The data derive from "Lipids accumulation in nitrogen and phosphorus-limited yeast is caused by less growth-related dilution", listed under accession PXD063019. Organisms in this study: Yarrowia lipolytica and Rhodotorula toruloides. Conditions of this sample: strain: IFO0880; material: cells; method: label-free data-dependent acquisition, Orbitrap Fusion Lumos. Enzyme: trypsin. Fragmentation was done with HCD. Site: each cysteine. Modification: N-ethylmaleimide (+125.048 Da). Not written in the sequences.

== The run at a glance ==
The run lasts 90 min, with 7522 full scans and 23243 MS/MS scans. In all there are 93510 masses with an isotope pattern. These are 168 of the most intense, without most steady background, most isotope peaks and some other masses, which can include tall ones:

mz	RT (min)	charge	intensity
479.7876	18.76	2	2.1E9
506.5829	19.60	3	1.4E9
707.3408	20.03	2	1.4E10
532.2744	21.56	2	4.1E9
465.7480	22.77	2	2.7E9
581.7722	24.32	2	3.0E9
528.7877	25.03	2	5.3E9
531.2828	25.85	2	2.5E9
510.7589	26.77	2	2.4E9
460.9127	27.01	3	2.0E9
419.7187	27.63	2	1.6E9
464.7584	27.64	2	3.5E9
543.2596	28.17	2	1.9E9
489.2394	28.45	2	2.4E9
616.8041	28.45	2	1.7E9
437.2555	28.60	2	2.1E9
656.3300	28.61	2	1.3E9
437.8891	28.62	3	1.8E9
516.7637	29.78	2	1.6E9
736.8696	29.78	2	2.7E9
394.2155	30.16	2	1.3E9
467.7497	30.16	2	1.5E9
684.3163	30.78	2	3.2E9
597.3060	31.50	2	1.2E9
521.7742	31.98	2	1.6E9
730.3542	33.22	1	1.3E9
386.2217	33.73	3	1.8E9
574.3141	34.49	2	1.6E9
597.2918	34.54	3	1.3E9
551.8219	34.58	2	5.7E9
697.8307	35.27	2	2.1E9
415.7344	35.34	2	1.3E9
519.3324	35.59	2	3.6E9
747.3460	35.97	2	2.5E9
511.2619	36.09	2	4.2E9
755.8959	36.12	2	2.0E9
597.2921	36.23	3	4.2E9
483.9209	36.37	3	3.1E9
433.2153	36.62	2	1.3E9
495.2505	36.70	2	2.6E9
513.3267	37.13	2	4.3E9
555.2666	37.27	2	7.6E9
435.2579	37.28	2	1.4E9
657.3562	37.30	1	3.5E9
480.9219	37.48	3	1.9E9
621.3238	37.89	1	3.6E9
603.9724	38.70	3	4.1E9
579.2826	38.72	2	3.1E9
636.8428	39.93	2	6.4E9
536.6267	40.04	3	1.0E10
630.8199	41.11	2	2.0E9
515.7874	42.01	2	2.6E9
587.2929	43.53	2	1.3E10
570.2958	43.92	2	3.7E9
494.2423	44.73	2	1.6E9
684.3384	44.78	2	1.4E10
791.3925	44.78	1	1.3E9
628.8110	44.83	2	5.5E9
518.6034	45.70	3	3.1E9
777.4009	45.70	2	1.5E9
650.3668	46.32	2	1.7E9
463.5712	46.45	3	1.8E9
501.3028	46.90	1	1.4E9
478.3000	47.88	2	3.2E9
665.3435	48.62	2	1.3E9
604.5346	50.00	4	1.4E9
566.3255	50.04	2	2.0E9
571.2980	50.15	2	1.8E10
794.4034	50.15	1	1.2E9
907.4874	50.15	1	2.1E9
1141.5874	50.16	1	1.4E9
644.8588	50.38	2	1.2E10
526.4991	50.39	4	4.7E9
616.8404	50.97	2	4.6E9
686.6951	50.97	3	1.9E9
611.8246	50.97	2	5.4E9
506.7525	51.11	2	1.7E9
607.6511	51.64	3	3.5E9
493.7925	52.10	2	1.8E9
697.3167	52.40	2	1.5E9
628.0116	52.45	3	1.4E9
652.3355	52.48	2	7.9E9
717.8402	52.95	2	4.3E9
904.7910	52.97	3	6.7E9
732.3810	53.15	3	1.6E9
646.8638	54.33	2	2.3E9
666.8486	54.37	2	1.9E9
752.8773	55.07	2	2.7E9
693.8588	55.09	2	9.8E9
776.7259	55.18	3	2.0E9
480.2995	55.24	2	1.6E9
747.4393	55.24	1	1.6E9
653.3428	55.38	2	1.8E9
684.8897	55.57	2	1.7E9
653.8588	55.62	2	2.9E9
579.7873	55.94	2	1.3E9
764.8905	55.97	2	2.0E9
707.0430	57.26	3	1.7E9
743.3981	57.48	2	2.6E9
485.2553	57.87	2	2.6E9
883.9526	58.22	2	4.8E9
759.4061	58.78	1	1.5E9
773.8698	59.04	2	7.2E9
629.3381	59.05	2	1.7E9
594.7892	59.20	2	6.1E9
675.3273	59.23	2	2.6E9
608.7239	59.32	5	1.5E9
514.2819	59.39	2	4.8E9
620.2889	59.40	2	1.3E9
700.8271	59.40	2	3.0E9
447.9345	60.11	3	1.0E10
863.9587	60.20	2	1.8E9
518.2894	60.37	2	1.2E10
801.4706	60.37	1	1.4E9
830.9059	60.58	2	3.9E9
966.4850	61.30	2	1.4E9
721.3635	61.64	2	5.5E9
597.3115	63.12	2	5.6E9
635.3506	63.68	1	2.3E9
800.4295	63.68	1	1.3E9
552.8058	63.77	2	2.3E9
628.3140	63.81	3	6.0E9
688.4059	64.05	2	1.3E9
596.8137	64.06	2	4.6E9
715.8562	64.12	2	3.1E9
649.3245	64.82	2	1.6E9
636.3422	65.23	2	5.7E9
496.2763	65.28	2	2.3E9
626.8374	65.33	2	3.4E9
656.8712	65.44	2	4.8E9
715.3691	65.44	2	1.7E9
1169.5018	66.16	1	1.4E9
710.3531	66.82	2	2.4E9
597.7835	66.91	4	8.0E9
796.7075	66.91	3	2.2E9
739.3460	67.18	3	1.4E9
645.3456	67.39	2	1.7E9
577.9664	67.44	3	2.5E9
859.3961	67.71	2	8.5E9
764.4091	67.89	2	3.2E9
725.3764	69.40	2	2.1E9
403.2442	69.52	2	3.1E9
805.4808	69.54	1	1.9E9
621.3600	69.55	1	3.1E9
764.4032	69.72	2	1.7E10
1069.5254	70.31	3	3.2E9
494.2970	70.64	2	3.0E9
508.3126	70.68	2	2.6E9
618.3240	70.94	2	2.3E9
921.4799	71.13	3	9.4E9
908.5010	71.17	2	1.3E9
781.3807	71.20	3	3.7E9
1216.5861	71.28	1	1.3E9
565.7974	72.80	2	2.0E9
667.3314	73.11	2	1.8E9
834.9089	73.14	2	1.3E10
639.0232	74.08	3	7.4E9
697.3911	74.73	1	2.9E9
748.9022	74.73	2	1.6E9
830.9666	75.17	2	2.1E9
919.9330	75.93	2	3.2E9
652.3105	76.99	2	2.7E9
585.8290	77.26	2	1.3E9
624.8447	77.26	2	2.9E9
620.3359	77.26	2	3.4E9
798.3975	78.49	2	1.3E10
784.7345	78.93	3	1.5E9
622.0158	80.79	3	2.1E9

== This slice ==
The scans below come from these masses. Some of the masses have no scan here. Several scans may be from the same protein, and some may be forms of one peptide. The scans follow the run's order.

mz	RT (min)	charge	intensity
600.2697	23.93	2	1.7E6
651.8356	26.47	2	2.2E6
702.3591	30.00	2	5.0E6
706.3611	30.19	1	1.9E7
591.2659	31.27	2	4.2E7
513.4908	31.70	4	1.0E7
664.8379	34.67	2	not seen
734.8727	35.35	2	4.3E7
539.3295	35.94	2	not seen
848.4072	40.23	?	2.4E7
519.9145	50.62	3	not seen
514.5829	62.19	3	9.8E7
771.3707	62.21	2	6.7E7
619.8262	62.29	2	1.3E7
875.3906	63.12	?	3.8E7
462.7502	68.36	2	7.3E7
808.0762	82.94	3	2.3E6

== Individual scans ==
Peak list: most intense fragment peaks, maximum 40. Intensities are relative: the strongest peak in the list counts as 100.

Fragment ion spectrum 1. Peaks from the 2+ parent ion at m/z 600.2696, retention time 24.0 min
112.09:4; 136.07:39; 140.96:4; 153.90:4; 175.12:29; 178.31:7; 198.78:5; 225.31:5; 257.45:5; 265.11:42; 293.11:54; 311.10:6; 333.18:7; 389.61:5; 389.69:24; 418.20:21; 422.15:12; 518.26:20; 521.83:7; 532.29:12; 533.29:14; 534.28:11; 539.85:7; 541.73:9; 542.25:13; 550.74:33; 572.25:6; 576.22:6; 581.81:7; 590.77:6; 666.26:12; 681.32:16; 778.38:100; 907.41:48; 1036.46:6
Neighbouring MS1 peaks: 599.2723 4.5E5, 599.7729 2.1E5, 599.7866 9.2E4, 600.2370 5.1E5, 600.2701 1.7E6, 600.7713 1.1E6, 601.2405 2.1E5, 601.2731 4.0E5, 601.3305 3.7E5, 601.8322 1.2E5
Candidate sequences:
  YEEPYGQASR | confident
From: non-specific serine/threonine protein kinase (FGENESH: predicted gene_13.12, A0A0K3CT02)
Annotation: 112.09 [Imm-R-NH3] | 136.07 [Imm-Y] | 175.12 [y1] | 265.11 [a2] | 293.11 [b2] | 333.18 [y3] | 389.69 [y7^2] | 422.15 [b3] | 518.26 [y5] | 681.32 [y6] | 778.38 [y7] | 907.41 [y8] | 1036.46 [y9]

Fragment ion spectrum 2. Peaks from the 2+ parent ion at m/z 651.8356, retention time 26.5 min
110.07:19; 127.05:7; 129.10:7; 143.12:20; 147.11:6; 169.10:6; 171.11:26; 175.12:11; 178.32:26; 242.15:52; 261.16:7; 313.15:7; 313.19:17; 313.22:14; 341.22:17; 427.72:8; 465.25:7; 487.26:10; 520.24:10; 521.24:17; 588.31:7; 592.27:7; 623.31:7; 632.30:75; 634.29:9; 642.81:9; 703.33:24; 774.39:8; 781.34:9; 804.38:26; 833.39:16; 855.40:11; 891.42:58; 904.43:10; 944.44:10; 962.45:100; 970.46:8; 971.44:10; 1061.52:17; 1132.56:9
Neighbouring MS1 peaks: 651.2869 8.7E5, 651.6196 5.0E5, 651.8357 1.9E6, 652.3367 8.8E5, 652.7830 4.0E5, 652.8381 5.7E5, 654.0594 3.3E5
Candidate sequences:
  AVAVASTAPGDTSR | confident
From: BY PROTMAP: gi|342319625|gb|EGU11572.1| Importin [Rhodotorula glutinis ATCC 204091] (FGENESH: predicted gene_6.146, A0A0K3CEL4)
Annotation: 143.12 [a2] | 169.10 [AP internal] | 171.11 [b2] | 175.12 [y1] | 242.15 [b3] | 313.22 [a4] | 341.22 [b4] | 632.30 [y6] | 703.33 [y7] | 804.38 [y8] | 891.42 [y9] | 944.44 [y10-H2O] | 962.45 [y10] | 1061.52 [y11] | 1132.56 [y12]

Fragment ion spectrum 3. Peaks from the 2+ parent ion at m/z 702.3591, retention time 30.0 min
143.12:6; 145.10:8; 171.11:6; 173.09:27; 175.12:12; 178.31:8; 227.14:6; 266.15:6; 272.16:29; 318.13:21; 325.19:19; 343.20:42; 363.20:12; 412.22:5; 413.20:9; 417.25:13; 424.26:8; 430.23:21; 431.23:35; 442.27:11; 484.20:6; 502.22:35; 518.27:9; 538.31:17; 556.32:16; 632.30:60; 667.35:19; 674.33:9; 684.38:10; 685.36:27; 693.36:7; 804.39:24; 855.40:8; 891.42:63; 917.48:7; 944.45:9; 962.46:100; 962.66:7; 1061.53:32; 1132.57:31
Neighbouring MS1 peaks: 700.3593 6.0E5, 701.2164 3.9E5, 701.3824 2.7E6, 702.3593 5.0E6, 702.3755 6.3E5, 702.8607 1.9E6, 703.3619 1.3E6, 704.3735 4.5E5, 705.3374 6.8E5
Against scan 2, the neutral mass is about 101.05 Da heavier. Shared peaks include scan 2's y1, y6, y8, y9, y10, y11 and y12. Moved by the same mass: scan 2's b2 to 272.16 (b3 here), b3 to 343.20 (b4 here), b4 to 442.27 (b5 here).
Candidate sequences:
  TAVAVASTAPGDTSR | confident
From: BY PROTMAP: gi|342319625|gb|EGU11572.1| Importin [Rhodotorula glutinis ATCC 204091] (FGENESH: predicted gene_6.146, A0A0K3CEL4)
Annotation: 143.12 [AV-CO internal] | 145.10 [a2] | 171.11 [AV internal] | 173.09 [b2] | 175.12 [y1] | 272.16 [b3] | 325.19 [b4-H2O] | 343.20 [b4] | 363.20 [y3] | 424.26 [b5-H2O] | 442.27 [b5] | 632.30 [y6] | 693.36 [precursor-H2O^2] | 804.39 [y8] | 891.42 [y9] | 944.45 [y10-H2O] | 962.46 [y10] | 1061.53 [y11] | 1132.57 [y12]

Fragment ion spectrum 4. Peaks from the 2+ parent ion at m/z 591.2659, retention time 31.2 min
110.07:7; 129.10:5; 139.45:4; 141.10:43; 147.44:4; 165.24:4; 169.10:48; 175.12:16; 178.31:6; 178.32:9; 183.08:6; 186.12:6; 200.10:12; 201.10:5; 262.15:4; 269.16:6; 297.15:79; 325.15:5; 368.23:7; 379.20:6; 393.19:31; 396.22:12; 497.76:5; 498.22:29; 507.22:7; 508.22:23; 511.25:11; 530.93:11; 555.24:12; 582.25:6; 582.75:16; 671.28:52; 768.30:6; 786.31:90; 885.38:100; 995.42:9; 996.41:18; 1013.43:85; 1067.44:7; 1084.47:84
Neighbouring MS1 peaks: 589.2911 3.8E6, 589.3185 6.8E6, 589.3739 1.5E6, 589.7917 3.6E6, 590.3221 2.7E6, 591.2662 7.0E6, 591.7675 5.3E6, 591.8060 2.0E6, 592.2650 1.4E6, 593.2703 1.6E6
Candidate sequences:
  PAQVDYDMSR | confident
From: BY PROTMAP: gi|342319625|gb|EGU11572.1| Importin [Rhodotorula glutinis ATCC 204091] (FGENESH: predicted gene_6.146, A0A0K3CEL4)
Annotation: 141.10 [a2] | 169.10 [b2] | 175.12 [y1] | 200.10 [AQ internal] | 262.15 [y2] | 269.16 [a3] | 297.15 [b3] | 393.19 [y3] | 396.22 [b4] | 498.22 [y8-H2O^2] | 507.22 [y8^2] | 508.22 [y4] | 511.25 [b5] | 582.75 [precursor-NH3^2] | 671.28 [y5] | 768.30 [y6-H2O] | 786.31 [y6] | 885.38 [y7] | 995.42 [y8-H2O] | 996.41 [y8-NH3] | 1013.43 [y8] | 1067.44 [y9-NH3] | 1084.47 [y9]

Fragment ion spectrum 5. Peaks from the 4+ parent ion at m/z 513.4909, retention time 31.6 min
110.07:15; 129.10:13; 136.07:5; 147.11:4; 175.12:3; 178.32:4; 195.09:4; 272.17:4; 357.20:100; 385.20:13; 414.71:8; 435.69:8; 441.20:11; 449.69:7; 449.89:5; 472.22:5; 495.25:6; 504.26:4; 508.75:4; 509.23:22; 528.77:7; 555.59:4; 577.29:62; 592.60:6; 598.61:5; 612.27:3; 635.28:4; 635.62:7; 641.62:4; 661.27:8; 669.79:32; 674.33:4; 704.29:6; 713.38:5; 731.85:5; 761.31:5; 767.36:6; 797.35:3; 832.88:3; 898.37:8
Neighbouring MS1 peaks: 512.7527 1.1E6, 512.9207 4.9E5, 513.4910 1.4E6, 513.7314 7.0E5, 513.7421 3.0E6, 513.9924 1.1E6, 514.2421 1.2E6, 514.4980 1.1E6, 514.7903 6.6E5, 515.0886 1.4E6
Candidate sequences:
  KEEMADGHPLDDPMGRPR | confident
From: non-specific serine/threonine protein kinase (FGENESH: predicted gene_13.12, A0A0K3CT02)
Annotation: 110.07 [Imm-H] | 175.12 [y1] | 195.09 [GH internal] | 272.17 [y2] | 357.20 [y6^2] | 385.20 [y10^3] | 414.71 [y7^2] | 441.20 [PLDD internal] | 449.69 [b8^2] | 449.89 [y12^3] | 472.22 [y8^2] | 509.23 [precursor-NH3^4] | 528.77 [y9^2] | 555.59 [y15^3] | 577.29 [y10^2] | 598.61 [y16^3] | 612.27 [b11^2] | 641.62 [y17^3] | 661.27 [b12-NH3^2] | 669.79 [b12^2] | 674.33 [y12^2] | 704.29 [b6] | 713.38 [y6] | 731.85 [y13^2] | 761.31 [b7] | 767.36 [y14^2] | 832.88 [y15^2] | 898.37 [b8]

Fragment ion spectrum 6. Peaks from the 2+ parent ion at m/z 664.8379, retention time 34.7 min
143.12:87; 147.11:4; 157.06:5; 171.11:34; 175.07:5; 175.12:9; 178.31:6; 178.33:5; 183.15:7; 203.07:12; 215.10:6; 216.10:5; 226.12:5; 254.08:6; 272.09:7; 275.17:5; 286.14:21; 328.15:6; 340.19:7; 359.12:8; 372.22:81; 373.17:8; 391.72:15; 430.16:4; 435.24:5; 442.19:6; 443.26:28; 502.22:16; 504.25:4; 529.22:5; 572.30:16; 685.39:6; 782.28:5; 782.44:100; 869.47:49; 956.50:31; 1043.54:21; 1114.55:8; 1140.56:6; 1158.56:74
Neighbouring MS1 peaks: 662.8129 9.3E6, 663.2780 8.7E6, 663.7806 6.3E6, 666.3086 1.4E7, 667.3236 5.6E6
Candidate sequences:
  AVDSSSPIEAPGAK | confident
From: non-specific serine/threonine protein kinase (FGENESH: predicted gene_13.12, A0A0K3CT02)
Annotation: 143.12 [a2] | 147.11 [y1] | 157.06 [SS-H2O internal] | 171.11 [b2] | 175.07 [SS internal] | 203.07 [DS internal] | 215.10 [VD internal] | 226.12 [APG internal] | 275.17 [y3] | 286.14 [b3] | 340.19 [PIE internal] | 372.22 [y4] | 373.17 [b4] | 391.72 [y8^2] | 435.24 [y9^2] | 442.19 [b5-H2O] | 443.26 [y5] | 529.22 [b6-H2O] | 572.30 [y6] | 685.39 [y7] | 782.44 [y8] | 869.47 [y9] | 956.50 [y10] | 1043.54 [y11] | 1140.56 [y12-H2O] | 1158.56 [y12]

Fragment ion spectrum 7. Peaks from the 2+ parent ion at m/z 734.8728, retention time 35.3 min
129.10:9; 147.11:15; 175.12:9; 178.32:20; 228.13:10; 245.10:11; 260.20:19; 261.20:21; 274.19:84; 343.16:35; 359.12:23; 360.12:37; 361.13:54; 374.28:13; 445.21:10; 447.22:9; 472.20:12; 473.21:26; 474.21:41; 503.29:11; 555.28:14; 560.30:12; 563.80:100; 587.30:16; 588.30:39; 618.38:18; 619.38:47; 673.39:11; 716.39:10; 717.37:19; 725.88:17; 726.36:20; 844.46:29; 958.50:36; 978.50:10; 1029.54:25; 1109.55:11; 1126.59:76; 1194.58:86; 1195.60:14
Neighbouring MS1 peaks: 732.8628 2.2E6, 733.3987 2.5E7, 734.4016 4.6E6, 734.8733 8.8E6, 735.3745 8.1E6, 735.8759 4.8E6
Candidate sequences:
  LGGDPANGNGIEQVK | confident
From: non-specific serine/threonine protein kinase (FGENESH: predicted gene_13.12, A0A0K3CT02)
Annotation: 129.10 [y1-H2O] | 147.11 [y1] | 228.13 [b3] | 343.16 [b4] | 503.29 [y4] | 555.28 [y11-NH3^2] | 563.80 [y11^2] | 673.39 [y6] | 725.88 [precursor-H2O^2] | 726.36 [precursor-NH3^2] | 844.46 [y8] | 958.50 [y9] | 1029.54 [y10] | 1109.55 [y11-NH3] | 1126.59 [y11]

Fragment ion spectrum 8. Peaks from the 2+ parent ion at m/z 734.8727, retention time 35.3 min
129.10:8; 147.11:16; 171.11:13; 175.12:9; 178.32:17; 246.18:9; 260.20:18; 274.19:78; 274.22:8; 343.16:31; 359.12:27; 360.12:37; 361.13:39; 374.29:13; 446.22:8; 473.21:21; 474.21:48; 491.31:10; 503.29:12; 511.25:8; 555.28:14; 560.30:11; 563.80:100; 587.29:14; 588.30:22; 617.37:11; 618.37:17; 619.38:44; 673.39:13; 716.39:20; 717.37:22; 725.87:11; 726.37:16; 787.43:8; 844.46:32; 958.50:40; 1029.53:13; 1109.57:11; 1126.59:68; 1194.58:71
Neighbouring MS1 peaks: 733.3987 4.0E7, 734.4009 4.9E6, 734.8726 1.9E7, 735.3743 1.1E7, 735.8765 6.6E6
Same precursor as scan 7 and at about the same time. Shared peaks include that scan's y1, y4, y6, y8, y9, y10, y11 and y11^2.
Candidate sequences:
  LGGDPANGNGIEQVK | confident
From: non-specific serine/threonine protein kinase (FGENESH: predicted gene_13.12, A0A0K3CT02)
Annotation: 129.10 [y1-H2O] | 147.11 [y1] | 171.11 [b2] | 246.18 [y2] | 343.16 [b4] | 503.29 [y4] | 511.25 [b6] | 555.28 [y11-NH3^2] | 563.80 [y11^2] | 673.39 [y6] | 725.87 [precursor-H2O^2] | 726.37 [precursor-NH3^2] | 787.43 [y7] | 844.46 [y8] | 958.50 [y9] | 1029.53 [y10] | 1109.57 [y11-NH3] | 1126.59 [y11]

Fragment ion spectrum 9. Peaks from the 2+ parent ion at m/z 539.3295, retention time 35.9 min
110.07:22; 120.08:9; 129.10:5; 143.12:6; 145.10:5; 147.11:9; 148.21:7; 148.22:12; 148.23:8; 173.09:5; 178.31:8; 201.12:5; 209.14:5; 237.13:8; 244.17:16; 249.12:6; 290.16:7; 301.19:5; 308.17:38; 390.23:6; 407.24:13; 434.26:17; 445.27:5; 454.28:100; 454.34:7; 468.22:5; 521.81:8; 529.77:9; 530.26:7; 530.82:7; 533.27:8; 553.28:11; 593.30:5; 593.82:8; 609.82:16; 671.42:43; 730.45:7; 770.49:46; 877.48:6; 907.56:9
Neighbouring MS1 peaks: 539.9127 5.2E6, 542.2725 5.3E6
Candidate sequences:
  AVHVTIRGPK | confident
From: Ribosomal protein L5 domain-containing protein (AAT19DRAFT_16754, A0A2T0A4C1)
Annotation: 110.07 [Imm-H] | 129.10 [y1-H2O] | 143.12 [a2] | 147.11 [y1] | 201.12 [VT internal] | 209.14 [VH-CO internal] | 237.13 [VH internal] | 244.17 [y2] | 290.16 [b3-H2O] | 301.19 [y3] | 308.17 [b3] | 407.24 [b4] | 445.27 [y8-H2O^2] | 454.28 [y8^2] | 530.82 [precursor-NH3^2] | 671.42 [y6] | 770.49 [y7] | 907.56 [y8]

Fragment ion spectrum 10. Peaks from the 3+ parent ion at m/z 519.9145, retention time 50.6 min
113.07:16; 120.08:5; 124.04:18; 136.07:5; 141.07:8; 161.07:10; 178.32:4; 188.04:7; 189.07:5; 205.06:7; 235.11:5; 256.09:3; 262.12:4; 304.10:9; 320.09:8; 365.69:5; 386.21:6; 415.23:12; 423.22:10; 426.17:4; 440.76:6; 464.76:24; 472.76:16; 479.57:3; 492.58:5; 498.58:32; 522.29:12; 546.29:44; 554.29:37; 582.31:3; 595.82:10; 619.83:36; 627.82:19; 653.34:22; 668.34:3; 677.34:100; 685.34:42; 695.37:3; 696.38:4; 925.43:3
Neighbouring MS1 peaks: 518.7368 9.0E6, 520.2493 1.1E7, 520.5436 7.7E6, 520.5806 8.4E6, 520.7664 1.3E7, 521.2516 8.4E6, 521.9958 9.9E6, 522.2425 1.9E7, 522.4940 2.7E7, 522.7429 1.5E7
Candidate sequences:
  GM[Oxidation]DFYVVMGRPGGR | probable
From: Ribosomal protein L5 domain-containing protein (AAT19DRAFT_16754, A0A2T0A4C1)
Annotation: 120.08 [Imm-F] | 136.07 [Imm-Y] | 141.07 [b2-CH4SO] | 161.07 [MG-CO internal] | 189.07 [MG internal] | 205.06 [b2] | 256.09 [b3-CH4SO] | 320.09 [b3] | 365.69 [y7^2] | 386.21 [y4] | 415.23 [y8^2] | 426.17 [DFY internal] | 464.76 [y9^2] | 498.58 [precursor-CH4SO^3] | 546.29 [y10^2] | 582.31 [y6-NH3] | 619.83 [y11^2] | 668.34 [y12-H2O^2] | 677.34 [y12^2]

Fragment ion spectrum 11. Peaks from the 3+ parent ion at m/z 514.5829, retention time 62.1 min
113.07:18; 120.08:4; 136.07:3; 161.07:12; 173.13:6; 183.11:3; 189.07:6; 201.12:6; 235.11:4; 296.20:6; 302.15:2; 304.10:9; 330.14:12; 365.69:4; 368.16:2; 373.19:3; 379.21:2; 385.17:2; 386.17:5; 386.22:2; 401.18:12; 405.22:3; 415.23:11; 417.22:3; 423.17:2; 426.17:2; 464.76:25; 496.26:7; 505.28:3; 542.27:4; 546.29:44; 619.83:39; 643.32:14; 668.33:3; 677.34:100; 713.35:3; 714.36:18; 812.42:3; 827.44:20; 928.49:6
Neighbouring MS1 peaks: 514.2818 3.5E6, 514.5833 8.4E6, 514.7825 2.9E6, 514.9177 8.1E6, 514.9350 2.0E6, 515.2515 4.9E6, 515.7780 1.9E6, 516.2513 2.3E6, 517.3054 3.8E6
Compared with scan 10, the neutral mass is about 15.99 Da lighter. Recurring here: that scan's y4, y7^2, y8^2, y9^2, y10^2, y11^2 and y12^2. Shifted by that mass: that scan's b2 to 189.07, b3 to 304.10.
Candidate sequences:
  GMDFYVVMGRPGGR | confident
From: Ribosomal protein L5 domain-containing protein (AAT19DRAFT_16754, A0A2T0A4C1)
Annotation: 120.08 [Imm-F] | 136.07 [Imm-Y] | 161.07 [a2] | 189.07 [b2] | 304.10 [b3] | 365.69 [y7^2] | 386.22 [y4] | 415.23 [y8^2] | 426.17 [DFY internal] | 464.76 [y9^2] | 546.29 [y10^2] | 619.83 [y11^2] | 668.33 [y12-H2O^2] | 677.34 [y12^2] | 713.35 [y7-NH3] | 812.42 [y8-NH3]

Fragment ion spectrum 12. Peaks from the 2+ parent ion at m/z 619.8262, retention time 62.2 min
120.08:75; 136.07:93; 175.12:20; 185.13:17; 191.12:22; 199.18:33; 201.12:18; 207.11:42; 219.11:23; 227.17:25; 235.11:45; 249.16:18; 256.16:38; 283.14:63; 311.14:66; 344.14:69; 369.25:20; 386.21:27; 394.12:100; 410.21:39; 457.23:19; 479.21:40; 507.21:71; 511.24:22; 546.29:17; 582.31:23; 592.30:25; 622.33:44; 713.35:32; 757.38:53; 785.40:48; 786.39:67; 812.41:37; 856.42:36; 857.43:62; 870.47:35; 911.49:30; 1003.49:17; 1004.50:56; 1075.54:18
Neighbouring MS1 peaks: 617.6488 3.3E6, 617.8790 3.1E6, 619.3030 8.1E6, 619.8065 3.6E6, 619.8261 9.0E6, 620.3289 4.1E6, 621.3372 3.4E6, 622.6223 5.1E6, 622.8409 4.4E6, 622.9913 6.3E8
Candidate sequences:
  FYVVMGRPGGR | confident
From: Ribosomal protein L5 domain-containing protein (AAT19DRAFT_16754, A0A2T0A4C1)
Annotation: 120.08 [Imm-F] | 136.07 [Imm-Y] | 175.12 [y1] | 283.14 [a2] | 311.14 [b2] | 386.21 [y4] | 410.21 [b3] | 546.29 [y10^2] | 582.31 [y6-NH3] | 713.35 [y7-NH3] | 812.41 [y8-NH3] | 911.49 [y9-NH3]

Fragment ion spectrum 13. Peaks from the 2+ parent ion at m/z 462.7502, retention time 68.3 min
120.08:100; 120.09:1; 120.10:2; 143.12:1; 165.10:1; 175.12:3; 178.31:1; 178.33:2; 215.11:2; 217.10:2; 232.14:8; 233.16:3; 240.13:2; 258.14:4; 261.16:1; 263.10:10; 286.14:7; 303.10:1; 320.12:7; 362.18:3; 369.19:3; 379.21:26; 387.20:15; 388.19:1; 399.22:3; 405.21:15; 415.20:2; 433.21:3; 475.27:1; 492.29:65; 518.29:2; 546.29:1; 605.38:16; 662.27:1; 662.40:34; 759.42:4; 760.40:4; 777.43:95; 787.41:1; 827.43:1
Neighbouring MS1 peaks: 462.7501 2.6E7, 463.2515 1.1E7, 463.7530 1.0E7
Candidate sequences:
  FDGILFGR | confident
From: Ribosomal protein L5 domain-containing protein (AAT19DRAFT_16754, A0A2T0A4C1)
Annotation: 120.08 [Imm-F] | 175.12 [y1] | 215.11 [y2-NH3] | 232.14 [y2] | 233.16 [LF-CO internal] | 261.16 [LF internal] | 263.10 [b2] | 286.14 [DGI internal] | 320.12 [b3] | 362.18 [y3-NH3] | 379.21 [y3] | 399.22 [DGIL internal] | 405.21 [a4] | 415.20 [b4-H2O] | 433.21 [b4] | 475.27 [y4-NH3] | 492.29 [y4] | 518.29 [a5] | 546.29 [b5] | 605.38 [y5] | 662.40 [y6] | 759.42 [y7-H2O] | 760.40 [y7-NH3] | 777.43 [y7]

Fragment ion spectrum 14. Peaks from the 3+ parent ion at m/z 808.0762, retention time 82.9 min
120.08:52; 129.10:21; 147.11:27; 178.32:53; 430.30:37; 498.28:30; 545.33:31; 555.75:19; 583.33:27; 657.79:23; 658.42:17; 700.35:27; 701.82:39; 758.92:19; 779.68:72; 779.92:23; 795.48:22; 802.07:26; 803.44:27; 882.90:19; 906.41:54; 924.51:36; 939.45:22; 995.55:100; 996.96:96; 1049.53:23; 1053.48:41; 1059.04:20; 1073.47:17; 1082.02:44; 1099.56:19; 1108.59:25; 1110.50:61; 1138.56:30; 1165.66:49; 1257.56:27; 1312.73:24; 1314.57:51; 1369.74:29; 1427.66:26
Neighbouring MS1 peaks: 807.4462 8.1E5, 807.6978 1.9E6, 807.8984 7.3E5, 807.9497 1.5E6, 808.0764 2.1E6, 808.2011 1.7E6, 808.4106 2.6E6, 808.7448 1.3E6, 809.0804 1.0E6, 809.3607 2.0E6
Candidate sequences:
  RNFSETGNFGFGIAEHIDLGIK | confident
From: Ribosomal protein L5 domain-containing protein (AAT19DRAFT_16754, A0A2T0A4C1)
Annotation: 120.08 [Imm-F] | 129.10 [y1-H2O] | 147.11 [y1] | 430.30 [y4] | 498.28 [y9^2] | 545.33 [y5] | 555.75 [b10^2] | 583.33 [y11^2] | 657.79 [b12^2] | 658.42 [y6] | 758.92 [y14^2] | 795.48 [y7] | 802.07 [precursor-H2O^3] | 882.90 [b16^2] | 906.41 [b8] | 924.51 [y8] | 939.45 [b17^2] | 995.55 [y9] | 996.96 [b18^2] | 1053.48 [b9] | 1082.02 [b20^2] | 1110.50 [b10] | 1138.56 [b21^2] | 1165.66 [y11] | 1257.56 [b11] | 1312.73 [y12] | 1314.57 [b12] | 1369.74 [y13] | 1427.66 [b13]

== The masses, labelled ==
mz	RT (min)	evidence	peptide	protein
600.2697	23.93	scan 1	YEEPYGQASR	non-specific serine/threonine protein kinase (A0A0K3CT02)
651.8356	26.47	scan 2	AVAVASTAPGDTSR	BY PROTMAP: gi|342319625|gb|EGU11572.1| Importin [Rhodotorula glutinis ATCC 204091] (A0A0K3CEL4)
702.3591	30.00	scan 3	TAVAVASTAPGDTSR	BY PROTMAP: gi|342319625|gb|EGU11572.1| Importin [Rhodotorula glutinis ATCC 204091] (A0A0K3CEL4)
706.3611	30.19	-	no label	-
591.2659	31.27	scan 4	PAQVDYDMSR	BY PROTMAP: gi|342319625|gb|EGU11572.1| Importin [Rhodotorula glutinis ATCC 204091] (A0A0K3CEL4)
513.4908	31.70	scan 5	KEEMADGHPLDDPMGRPR	non-specific serine/threonine protein kinase (A0A0K3CT02)
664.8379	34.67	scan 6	AVDSSSPIEAPGAK	non-specific serine/threonine protein kinase (A0A0K3CT02)
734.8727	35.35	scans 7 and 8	LGGDPANGNGIEQVK	non-specific serine/threonine protein kinase (A0A0K3CT02)
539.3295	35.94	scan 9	AVHVTIRGPK	Ribosomal protein L5 domain-containing protein (A0A2T0A4C1)
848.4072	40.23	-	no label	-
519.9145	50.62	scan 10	GM[Oxidation]DFYVVMGRPGGR	Ribosomal protein L5 domain-containing protein (A0A2T0A4C1)
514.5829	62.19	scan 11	GMDFYVVMGRPGGR	Ribosomal protein L5 domain-containing protein (A0A2T0A4C1)
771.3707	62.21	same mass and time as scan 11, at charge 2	GMDFYVVMGRPGGR	Ribosomal protein L5 domain-containing protein (A0A2T0A4C1)
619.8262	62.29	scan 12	FYVVMGRPGGR	Ribosomal protein L5 domain-containing protein (A0A2T0A4C1)
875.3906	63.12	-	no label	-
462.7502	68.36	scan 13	FDGILFGR	Ribosomal protein L5 domain-containing protein (A0A2T0A4C1)
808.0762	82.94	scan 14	RNFSETGNFGFGIAEHIDLGIK	Ribosomal protein L5 domain-containing protein (A0A2T0A4C1)

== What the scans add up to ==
- Scans 1, 5, 6, 7 and 8: 4 peptides of non-specific serine/threonine protein kinase (FGENESH: predicted gene_13.12, A0A0K3CT02). These scans cover residues 592-609, 697-711, 733-746 and 1119-1128 of its 1148 residues.
- Scans 2, 3 and 4: 3 peptides of BY PROTMAP: gi|342319625|gb|EGU11572.1| Importin [Rhodotorula glutinis ATCC 204091] (FGENESH: predicted gene_6.146, A0A0K3CEL4). These scans cover residues 315-329 and 342-351 of its 478 residues.
- Scans 9, 10, 11, 12, 13 and 14: 5 peptides of Ribosomal protein L5 domain-containing protein (AAT19DRAFT_16754, A0A2T0A4C1). These scans cover residues 69-78, 97-118, 127-140 and 170-177 of its 177 residues.